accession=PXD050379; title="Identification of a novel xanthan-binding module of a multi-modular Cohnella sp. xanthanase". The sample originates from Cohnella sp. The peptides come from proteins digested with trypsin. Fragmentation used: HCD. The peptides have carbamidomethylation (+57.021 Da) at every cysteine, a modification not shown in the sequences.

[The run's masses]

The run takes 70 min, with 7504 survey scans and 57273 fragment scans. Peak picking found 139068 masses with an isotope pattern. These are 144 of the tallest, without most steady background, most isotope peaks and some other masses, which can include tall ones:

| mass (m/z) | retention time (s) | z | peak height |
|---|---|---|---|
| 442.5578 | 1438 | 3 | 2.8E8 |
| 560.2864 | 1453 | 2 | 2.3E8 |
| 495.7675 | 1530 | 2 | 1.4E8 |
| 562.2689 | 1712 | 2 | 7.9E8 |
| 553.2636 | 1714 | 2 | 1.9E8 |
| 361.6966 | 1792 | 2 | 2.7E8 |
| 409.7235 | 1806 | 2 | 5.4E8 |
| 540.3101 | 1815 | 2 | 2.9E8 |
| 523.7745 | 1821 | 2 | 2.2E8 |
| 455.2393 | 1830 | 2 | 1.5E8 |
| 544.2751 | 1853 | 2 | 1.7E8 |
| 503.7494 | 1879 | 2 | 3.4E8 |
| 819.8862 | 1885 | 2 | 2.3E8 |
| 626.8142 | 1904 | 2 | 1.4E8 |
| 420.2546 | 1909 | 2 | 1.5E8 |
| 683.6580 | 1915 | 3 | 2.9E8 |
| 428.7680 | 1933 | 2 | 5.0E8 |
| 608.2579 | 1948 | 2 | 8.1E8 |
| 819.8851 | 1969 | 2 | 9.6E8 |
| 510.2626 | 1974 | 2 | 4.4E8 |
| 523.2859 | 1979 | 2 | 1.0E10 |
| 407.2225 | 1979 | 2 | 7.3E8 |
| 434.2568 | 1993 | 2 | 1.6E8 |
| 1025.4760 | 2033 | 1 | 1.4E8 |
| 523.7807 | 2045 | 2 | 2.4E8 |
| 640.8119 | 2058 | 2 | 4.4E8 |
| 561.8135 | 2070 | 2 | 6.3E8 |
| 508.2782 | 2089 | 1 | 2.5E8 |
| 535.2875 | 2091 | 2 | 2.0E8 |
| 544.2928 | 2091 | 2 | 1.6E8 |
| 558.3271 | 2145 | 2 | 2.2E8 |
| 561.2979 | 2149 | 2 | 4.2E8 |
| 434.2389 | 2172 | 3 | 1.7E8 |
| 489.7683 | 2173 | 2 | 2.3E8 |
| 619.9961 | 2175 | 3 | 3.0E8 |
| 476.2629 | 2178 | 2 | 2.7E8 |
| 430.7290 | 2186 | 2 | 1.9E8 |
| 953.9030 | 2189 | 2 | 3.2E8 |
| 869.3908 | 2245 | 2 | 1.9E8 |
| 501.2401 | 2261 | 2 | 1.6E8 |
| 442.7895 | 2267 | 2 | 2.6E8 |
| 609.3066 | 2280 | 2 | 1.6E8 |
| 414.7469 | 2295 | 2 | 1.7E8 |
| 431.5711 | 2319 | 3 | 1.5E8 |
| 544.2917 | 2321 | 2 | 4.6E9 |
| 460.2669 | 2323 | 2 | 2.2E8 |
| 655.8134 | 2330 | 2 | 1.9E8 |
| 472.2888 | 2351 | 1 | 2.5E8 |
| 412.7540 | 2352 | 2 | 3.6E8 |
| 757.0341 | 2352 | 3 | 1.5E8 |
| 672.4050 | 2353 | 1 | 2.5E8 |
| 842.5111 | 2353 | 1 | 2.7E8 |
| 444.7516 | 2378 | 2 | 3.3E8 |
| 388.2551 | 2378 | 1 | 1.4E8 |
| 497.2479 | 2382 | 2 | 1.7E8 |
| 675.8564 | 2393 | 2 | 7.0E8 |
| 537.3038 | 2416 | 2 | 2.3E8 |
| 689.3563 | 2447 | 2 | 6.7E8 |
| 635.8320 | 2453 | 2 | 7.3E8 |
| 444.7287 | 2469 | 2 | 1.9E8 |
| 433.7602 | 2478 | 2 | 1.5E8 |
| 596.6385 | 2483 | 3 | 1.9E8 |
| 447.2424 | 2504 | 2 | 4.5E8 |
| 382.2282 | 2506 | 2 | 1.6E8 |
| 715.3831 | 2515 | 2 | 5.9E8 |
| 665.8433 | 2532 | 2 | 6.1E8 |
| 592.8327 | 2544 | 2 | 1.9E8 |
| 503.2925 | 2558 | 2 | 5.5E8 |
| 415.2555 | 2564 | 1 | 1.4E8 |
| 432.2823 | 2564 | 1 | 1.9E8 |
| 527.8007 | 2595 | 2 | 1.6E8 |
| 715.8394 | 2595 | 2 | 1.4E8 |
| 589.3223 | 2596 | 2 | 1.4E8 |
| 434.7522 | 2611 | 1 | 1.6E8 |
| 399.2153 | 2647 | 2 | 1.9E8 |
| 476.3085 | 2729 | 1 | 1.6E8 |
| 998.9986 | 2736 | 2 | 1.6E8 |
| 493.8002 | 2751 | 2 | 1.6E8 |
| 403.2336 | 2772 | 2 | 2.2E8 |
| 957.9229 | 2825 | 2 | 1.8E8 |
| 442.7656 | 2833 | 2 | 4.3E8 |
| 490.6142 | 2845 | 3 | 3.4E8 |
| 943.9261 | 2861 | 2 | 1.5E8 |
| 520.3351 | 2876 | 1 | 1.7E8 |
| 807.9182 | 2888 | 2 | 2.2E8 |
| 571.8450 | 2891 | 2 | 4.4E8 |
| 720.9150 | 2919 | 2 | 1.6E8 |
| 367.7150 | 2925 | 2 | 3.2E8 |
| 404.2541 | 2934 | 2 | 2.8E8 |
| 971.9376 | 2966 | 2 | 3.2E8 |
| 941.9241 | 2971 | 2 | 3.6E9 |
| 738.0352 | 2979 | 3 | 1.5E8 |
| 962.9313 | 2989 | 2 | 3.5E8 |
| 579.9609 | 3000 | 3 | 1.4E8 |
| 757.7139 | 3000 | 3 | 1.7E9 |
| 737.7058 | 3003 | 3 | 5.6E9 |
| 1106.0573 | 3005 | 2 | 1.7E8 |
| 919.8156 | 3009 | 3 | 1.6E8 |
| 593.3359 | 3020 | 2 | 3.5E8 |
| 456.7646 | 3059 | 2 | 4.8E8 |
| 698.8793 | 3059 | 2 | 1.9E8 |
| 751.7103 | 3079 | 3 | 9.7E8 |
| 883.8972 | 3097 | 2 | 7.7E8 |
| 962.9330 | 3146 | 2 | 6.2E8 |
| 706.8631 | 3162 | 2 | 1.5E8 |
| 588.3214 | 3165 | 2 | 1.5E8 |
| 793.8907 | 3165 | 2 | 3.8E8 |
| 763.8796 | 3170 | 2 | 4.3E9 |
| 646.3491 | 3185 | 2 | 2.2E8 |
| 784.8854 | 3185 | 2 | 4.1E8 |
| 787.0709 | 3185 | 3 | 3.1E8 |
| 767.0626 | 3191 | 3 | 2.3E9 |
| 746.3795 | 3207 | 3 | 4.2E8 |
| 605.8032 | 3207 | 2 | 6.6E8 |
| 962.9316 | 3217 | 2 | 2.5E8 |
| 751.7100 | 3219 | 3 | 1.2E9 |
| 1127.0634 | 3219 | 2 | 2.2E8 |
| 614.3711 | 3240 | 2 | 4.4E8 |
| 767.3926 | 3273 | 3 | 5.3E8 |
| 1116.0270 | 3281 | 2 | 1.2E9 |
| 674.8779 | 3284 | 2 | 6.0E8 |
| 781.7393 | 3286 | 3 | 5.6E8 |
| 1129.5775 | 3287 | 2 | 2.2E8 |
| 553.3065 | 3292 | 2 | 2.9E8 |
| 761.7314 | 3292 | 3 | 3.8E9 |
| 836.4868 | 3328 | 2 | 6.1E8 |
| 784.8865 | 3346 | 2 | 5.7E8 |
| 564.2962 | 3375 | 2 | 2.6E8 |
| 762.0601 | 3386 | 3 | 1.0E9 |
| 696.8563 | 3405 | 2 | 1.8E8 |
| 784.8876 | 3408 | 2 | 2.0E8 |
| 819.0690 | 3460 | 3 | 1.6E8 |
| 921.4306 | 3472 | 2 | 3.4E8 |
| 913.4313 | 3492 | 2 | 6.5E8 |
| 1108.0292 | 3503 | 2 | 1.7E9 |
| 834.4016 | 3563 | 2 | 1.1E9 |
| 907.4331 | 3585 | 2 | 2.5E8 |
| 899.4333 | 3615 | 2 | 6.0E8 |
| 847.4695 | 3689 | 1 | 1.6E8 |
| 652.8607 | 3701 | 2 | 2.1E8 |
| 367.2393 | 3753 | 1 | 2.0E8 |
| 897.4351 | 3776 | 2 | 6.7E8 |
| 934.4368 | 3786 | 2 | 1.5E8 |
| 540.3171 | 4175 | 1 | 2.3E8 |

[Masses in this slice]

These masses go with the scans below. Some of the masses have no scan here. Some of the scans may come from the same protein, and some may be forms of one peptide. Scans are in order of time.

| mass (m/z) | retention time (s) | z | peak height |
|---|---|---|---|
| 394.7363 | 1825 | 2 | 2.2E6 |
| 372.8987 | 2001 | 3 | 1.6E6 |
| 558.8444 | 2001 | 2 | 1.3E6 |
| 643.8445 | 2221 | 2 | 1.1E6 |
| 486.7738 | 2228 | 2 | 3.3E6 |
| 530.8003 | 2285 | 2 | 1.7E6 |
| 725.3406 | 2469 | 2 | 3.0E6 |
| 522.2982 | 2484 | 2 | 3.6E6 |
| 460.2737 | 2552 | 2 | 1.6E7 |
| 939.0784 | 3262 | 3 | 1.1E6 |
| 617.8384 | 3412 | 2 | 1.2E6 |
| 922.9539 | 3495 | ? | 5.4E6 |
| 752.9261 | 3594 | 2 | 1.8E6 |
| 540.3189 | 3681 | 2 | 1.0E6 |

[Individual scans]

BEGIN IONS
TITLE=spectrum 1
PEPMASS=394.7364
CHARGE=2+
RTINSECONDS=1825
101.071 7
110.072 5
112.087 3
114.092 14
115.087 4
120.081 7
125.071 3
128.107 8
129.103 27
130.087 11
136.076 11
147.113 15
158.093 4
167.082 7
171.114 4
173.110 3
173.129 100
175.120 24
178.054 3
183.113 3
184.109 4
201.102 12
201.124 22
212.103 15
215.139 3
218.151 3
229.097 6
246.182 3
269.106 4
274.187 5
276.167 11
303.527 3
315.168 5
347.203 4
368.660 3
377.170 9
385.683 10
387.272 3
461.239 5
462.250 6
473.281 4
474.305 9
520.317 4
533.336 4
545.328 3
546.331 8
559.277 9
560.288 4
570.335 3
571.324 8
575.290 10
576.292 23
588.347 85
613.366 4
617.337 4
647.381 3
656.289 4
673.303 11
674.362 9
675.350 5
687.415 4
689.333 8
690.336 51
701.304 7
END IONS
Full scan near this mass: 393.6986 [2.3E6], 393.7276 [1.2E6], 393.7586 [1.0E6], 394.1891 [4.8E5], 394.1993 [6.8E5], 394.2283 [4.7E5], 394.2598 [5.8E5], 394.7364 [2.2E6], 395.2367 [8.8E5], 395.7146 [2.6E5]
Candidate peptides:
  TVNSIVR	0.95
Annotated peaks: 112.087 [immonium R-NH3]; 158.093 [y1-NH3]; 173.129 [a2]; 175.120 [y1]; 183.113 [b2-H2O]; 201.124 [b2]; 274.187 [y2]; 315.168 [b3]; 387.272 [y3]; 474.305 [y4]; 570.335 [y5-H2O]; 571.324 [y5-NH3]; 588.347 [y5]; 687.415 [y6]

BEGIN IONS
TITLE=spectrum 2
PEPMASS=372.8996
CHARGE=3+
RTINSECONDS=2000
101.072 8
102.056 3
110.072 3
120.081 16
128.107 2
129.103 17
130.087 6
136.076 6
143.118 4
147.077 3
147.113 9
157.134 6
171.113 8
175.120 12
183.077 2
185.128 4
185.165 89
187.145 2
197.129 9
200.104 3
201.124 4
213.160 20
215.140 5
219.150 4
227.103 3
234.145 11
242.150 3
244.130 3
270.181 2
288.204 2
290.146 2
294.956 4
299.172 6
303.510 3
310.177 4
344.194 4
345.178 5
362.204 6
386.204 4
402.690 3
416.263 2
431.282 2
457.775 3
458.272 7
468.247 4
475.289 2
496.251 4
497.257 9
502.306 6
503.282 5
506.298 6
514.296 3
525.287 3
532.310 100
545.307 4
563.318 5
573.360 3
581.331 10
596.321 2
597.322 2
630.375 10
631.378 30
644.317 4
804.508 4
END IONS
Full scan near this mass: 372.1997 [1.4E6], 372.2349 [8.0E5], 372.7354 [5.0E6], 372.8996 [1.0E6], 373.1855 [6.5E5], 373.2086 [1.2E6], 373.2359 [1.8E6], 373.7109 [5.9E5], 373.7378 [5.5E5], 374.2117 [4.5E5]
Candidate peptides:
  LAQGLKPVYK	0.90
Annotated peaks: 101.072 [immonium Q]; 129.103 [y1-H2O]; 130.087 [y1-NH3]; 136.076 [immonium Y]; 147.077 [y2-NH3^2]; 147.113 [y1]; 157.134 [a2]; 185.128 [b2]; 310.177 [y2]; 458.272 [y8-NH3^2]; 502.306 [y9^2]; 506.298 [y4]; 804.508 [y7]

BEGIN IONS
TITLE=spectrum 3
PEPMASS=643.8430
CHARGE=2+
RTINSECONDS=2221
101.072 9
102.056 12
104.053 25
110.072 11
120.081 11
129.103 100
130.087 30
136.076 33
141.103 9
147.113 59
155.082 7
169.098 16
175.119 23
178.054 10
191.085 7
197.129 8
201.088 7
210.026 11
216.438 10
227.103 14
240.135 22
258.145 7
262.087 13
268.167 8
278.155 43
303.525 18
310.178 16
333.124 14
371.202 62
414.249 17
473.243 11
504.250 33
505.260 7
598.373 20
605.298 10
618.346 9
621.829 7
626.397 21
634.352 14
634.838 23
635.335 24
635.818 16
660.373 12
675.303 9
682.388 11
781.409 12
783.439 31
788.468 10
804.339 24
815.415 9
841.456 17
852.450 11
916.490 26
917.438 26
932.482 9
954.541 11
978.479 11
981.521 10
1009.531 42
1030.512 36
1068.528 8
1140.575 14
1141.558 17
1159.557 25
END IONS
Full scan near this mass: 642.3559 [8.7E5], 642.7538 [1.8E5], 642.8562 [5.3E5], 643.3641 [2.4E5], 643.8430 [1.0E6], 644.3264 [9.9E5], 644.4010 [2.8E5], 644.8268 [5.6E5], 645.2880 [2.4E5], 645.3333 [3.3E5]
Candidate peptides:
  RVDPTLTPEMK	0.95
Annotated peaks: 102.056 [immonium E]; 104.053 [immonium M]; 129.103 [y1-H2O]; 130.087 [y1-NH3]; 147.113 [y1]; 278.155 [y2]; 371.202 [b3]; 504.250 [y4]; 605.298 [y5]; 634.838 [precursor-H2O^2]; 635.335 [precursor-NH3^2]; 682.388 [b6]; 783.439 [b7]; 916.490 [y8]; 1009.531 [b9]; 1140.575 [b10]

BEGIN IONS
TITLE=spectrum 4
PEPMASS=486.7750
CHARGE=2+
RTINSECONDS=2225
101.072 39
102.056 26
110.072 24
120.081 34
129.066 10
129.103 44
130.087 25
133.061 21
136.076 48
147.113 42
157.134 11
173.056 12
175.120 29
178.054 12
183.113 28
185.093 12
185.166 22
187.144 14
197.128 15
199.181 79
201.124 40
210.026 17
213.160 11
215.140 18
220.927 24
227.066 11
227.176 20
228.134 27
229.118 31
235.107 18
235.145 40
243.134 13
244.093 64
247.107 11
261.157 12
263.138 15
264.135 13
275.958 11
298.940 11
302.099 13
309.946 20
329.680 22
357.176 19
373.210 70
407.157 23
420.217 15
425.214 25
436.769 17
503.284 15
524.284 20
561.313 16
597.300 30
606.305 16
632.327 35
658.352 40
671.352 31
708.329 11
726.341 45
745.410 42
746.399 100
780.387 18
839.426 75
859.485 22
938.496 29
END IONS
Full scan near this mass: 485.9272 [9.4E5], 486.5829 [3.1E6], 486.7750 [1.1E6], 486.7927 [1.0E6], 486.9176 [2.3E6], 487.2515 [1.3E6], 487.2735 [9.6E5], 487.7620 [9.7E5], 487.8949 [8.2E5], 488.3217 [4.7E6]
Candidate peptides:
  AGVLEAEGVK	0.98
Annotated peaks: 101.072 [a2]; 102.056 [immonium E]; 129.066 [b2]; 129.103 [y1-H2O]; 130.087 [y1-NH3]; 147.113 [y1]; 228.134 [b3]; 373.210 [y7^2]; 503.284 [y5]; 632.327 [y6]; 745.410 [y7]
Likely also present: LDQYVLESHPEK/3 at m/z 486.58, with 229.118 [b2]; 357.176 [b3]; 597.300 [y5]; 726.341 [y6]; 839.426 [y7]; 938.496 [y8]

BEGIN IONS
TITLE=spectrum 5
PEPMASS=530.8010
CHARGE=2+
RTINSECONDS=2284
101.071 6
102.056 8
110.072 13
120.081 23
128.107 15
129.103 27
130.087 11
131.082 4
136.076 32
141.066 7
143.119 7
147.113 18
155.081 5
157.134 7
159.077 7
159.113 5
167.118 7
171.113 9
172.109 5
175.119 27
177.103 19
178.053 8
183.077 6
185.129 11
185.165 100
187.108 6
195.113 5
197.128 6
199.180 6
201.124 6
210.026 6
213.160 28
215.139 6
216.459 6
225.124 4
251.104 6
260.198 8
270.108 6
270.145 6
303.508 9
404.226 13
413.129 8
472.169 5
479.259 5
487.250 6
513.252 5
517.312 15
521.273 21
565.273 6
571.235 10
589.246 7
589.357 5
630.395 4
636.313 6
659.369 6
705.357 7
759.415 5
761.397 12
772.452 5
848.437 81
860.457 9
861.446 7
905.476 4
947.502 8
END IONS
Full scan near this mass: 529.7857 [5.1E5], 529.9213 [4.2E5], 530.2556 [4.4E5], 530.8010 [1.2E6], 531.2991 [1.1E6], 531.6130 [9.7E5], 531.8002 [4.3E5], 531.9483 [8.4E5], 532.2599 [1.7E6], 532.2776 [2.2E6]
Candidate peptides:
  LVSGDETVLK	0.99
Annotated peaks: 102.056 [immonium E]; 129.103 [y1-H2O]; 130.087 [y1-NH3]; 147.113 [y1]; 185.165 [a2]; 213.160 [b2]; 260.198 [y2]; 589.357 [y5]; 848.437 [y8]; 947.502 [y9]

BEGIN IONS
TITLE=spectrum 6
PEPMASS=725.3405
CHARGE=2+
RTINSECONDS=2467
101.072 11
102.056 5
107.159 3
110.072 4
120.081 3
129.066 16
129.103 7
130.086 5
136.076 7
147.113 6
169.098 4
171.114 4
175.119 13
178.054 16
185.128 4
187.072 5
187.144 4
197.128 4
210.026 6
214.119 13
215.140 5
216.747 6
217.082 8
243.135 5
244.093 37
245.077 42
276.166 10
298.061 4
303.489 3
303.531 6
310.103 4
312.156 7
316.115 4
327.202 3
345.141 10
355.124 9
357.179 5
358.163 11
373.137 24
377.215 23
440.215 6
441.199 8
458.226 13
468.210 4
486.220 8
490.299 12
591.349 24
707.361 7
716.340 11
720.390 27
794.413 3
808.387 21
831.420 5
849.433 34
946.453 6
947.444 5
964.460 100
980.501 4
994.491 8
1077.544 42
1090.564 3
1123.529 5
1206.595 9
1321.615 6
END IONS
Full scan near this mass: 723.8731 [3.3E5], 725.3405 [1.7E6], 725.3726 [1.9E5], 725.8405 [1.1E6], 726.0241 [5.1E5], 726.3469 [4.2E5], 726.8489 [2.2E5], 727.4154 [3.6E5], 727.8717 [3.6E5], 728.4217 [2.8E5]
Candidate peptides:
  GADELDEETLTTR	0.99
Annotated peaks: 101.072 [a2]; 102.056 [immonium E]; 129.066 [b2]; 175.119 [y1]; 187.072 [int. AD]; 187.144 [int. TL-CO]; 197.128 [int. TL-H2O]; 215.140 [int. TL]; 217.082 [int. DE-CO]; 243.135 [int. EL]; 244.093 [b3]; 245.077 [int. DE]; 276.166 [y2]; 316.115 [int. ADE]; 345.141 [a4]; 355.124 [b4-H2O]; 358.163 [int. DEL]; 373.137 [b4]; 377.215 [y3]; 458.226 [a5]; 468.210 [b5-H2O]; 486.220 [b5]; 490.299 [y4]; 591.349 [y5]; 716.340 [precursor-H2O^2]; 720.390 [y6]; 831.420 [y7-H2O]; 849.433 [y7]; 946.453 [y8-H2O]; 964.460 [y8]; 1077.544 [y9]; 1206.595 [y10]; 1321.615 [y11]

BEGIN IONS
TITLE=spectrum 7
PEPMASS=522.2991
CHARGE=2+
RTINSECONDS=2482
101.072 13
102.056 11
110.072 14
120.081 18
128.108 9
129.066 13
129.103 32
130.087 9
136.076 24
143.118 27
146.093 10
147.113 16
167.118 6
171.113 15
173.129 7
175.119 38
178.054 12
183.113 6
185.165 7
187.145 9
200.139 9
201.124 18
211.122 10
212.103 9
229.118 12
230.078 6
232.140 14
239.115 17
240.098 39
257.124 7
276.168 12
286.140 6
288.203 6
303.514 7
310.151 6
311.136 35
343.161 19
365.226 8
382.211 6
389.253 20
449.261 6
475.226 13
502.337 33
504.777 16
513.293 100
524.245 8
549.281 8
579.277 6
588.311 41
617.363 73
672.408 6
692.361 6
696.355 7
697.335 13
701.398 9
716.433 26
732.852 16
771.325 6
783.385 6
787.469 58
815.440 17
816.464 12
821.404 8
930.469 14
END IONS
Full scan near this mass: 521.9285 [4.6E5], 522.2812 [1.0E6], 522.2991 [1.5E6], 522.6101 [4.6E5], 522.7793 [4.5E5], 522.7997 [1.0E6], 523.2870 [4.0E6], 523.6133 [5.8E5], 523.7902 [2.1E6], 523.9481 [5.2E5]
Candidate peptides:
  QQAVDITIR	0.99
Annotated peaks: 101.072 [a1]; 175.119 [y1]; 201.124 [int. DI-CO]; 229.118 [int. DI]; 239.115 [b2-H2O]; 240.098 [b2-NH3]; 257.124 [b2]; 288.203 [y2]; 310.151 [b3-H2O]; 311.136 [b3-NH3]; 389.253 [y3]; 449.261 [y8-H2O^2]; 502.337 [y4]; 513.293 [precursor-H2O^2]; 524.245 [b5-H2O]; 617.363 [y5]; 716.433 [y6]; 787.469 [y7]
Likely also present: VADNSGAKELMCIR/3 at m/z 521.93, with 171.113 [b2]; 286.140 [b3]; 579.277 [y4]; 692.361 [y5]; 821.404 [y6]

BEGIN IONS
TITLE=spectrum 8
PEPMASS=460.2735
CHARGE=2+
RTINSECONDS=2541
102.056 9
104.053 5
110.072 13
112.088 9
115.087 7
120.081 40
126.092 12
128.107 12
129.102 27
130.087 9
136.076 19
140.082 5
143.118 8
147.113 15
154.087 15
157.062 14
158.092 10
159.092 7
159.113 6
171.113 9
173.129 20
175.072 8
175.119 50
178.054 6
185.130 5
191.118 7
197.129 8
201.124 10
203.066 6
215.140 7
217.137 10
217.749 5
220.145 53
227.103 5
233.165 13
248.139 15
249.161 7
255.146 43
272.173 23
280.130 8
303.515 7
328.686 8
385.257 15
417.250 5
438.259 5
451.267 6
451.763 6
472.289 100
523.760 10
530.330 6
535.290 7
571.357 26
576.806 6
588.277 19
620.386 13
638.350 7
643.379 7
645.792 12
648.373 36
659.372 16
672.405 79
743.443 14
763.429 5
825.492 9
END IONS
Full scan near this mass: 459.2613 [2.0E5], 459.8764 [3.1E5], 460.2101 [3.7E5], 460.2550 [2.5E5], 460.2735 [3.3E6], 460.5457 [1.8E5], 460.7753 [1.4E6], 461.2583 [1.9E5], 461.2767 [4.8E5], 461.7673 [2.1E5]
Candidate peptides:
  KYGVSLPR	0.99
Annotated peaks: 112.088 [immonium R-NH3]; 136.076 [immonium Y]; 158.092 [y1-NH3]; 175.119 [y1]; 255.146 [y2-NH3]; 272.173 [y2]; 385.257 [y3]; 451.267 [precursor-H2O^2]; 451.763 [precursor-NH3^2]; 472.289 [y4]; 535.290 [b5]; 571.357 [y5]; 648.373 [b6]

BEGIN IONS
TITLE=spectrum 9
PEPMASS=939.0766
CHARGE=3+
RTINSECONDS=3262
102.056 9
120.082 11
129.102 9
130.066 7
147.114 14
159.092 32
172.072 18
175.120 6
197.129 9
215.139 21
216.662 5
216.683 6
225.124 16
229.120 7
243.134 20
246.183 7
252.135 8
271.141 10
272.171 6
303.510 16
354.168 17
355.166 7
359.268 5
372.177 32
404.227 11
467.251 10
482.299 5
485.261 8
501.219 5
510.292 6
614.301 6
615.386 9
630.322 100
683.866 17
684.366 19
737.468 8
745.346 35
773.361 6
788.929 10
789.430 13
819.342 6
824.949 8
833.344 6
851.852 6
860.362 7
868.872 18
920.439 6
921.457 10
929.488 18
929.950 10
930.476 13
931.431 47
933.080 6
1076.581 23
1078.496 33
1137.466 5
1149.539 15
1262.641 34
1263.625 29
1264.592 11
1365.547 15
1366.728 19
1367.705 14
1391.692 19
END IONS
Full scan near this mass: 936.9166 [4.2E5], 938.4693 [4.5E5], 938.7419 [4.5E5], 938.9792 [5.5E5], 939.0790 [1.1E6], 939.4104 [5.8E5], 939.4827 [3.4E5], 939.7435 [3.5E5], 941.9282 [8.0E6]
Candidate peptides:
  GNVEEPEHDGTAEWNAFWDPEGTAR selected as M+1	0.90
Annotated peaks: 102.056 [immonium E]; 120.082 [immonium F]; 159.092 [immonium W]; 172.072 [b2]; 175.120 [y1]; 271.141 [b3]; 404.227 [y4]; 630.322 [y6]; 745.346 [y7]; 833.344 [b15^2]; 860.362 [b16-NH3^2]; 868.872 [b16^2]; 931.431 [y8]; 1078.496 [y9]; 1149.539 [y10]; 1365.547 [b13]

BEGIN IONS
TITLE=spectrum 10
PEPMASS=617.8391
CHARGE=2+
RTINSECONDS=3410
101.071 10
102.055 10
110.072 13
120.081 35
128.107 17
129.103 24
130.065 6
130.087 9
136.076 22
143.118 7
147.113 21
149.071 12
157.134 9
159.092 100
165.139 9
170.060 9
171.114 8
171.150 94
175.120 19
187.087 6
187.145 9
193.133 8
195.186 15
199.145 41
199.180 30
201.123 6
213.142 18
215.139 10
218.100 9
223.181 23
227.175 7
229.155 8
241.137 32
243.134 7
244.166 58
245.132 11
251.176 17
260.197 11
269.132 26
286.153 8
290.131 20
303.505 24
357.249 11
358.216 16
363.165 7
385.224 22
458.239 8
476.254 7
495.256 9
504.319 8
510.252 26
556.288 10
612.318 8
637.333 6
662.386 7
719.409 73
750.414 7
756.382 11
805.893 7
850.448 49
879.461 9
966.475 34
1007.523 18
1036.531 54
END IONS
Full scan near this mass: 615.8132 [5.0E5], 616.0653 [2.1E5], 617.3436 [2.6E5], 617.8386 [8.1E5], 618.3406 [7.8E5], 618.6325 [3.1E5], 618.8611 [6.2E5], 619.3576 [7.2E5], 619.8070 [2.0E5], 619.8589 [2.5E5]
Candidate peptides:
  VVWMGGTFLPK	0.99
Annotated peaks: 120.081 [immonium F]; 129.103 [y1-H2O]; 130.087 [y1-NH3]; 147.113 [y1]; 159.092 [immonium W]; 171.150 [a2]; 199.145 [b2]; 244.166 [y2]; 286.153 [int. VW]; 357.249 [y3]; 363.165 [int. GGTF]; 385.224 [b3]; 504.319 [y4]; 510.252 [y9-NH3^2]; 662.386 [y6]; 719.409 [y7]; 850.448 [y8]; 1036.531 [y9]

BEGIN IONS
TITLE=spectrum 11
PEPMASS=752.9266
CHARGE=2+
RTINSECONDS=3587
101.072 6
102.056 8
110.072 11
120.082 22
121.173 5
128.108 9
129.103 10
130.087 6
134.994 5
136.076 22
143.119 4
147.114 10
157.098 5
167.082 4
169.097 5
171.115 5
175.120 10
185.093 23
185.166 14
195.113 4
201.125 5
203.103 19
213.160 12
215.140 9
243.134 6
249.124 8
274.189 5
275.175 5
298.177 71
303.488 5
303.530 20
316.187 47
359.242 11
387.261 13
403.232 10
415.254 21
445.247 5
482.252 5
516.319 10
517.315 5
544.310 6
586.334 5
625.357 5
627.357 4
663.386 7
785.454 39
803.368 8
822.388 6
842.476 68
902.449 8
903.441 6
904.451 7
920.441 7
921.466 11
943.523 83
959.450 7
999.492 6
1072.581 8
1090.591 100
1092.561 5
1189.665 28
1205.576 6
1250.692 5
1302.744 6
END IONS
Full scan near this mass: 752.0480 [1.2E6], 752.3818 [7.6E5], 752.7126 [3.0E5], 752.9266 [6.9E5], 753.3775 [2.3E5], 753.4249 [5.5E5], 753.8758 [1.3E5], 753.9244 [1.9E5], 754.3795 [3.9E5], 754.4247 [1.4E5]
Candidate peptides:
  TTLVFTGPLTDLAR	0.99
Annotated peaks: 120.082 [immonium F]; 175.120 [y1]; 185.093 [b2-H2O]; 185.166 [int. LV-CO]; 203.103 [b2]; 213.160 [int. LV]; 215.140 [int. TL]; 249.124 [int. FT]; 298.177 [b3-H2O]; 316.187 [b3]; 359.242 [y3]; 387.261 [a4]; 415.254 [b4]; 544.310 [b5-H2O]; 586.334 [y11-H2O^2]; 785.454 [y7]; 842.476 [y8]; 943.523 [y9]; 1072.581 [y10-H2O]; 1090.591 [y10]; 1189.665 [y11]; 1302.744 [y12]

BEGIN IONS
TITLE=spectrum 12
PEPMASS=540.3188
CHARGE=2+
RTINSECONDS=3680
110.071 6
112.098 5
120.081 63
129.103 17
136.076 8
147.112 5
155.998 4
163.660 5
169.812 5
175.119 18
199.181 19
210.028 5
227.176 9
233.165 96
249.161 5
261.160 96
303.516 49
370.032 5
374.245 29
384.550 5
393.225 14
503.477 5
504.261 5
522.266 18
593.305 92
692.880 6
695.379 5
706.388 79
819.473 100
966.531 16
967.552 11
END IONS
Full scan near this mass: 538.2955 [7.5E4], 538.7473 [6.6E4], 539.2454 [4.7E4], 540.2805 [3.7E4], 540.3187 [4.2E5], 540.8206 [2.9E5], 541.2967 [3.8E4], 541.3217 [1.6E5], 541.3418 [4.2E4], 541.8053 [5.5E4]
Candidate peptides:
  LFLIAEAFR	0.99
Annotated peaks: 120.081 [immonium F]; 175.119 [y1]; 199.181 [int. LI-CO]; 227.176 [int. LI]; 233.165 [a2]; 261.160 [b2]; 374.245 [b3]; 393.225 [y3]; 504.261 [y4-H2O]; 522.266 [y4]; 593.305 [y5]; 706.388 [y6]; 819.473 [y7]

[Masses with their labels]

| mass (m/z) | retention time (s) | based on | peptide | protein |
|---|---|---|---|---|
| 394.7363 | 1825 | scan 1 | TVNSIVR | Nucleoside hydrolase (A0ABT6TEN3) |
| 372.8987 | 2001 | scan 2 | LAQGLKPVYK | carB |
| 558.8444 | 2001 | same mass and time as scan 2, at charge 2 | LAQGLKPVYK | carB |
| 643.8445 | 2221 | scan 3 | RVDPTLTPEMK | carB |
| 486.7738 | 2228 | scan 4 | AGVLEAEGVK | carB |
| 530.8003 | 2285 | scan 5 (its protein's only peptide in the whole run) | LVSGDETVLK | Ribosomal L7Ae/L30e/S12e/Gadd45 family protein (A0ABT6TH57) (rests on one peptide) |
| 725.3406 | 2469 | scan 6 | GADELDEETLTTR | carB |
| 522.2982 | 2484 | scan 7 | QQAVDITIR | carB |
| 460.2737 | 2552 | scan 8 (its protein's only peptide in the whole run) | KYGVSLPR | C40 family peptidase (A0ABT6TIN6) (rests on one peptide) |
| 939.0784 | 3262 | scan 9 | GNVEEPEHDGTAEWNAFWDPEGTAR selected as M+1 | Nucleoside hydrolase (A0ABT6TEN3) |
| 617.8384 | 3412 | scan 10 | VVWMGGTFLPK | Nucleoside hydrolase (A0ABT6TEN3) |
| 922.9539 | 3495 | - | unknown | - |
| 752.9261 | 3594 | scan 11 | TTLVFTGPLTDLAR | Nucleoside hydrolase (A0ABT6TEN3) |
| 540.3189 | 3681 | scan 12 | LFLIAEAFR | carB |

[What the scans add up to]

- Scans 1, 9, 10 and 11: 4 peptides of Nucleoside hydrolase (KB449_10015, A0ABT6TEN3, Cohnella hashimotonis). These scans cover residues 118-131, 146-181 and 262-268 of its 306 residues.
- Scans 2, 3, 4, 6, 7 and 12: 6 peptides of Carbamoyl phosphate synthase large chain (carB, A0ABT6TIZ2, Cohnella hashimotonis). These scans cover residues 105-114, 411-423, 432-440, 521-530, 808-816 and 905-915 of its 1071 residues.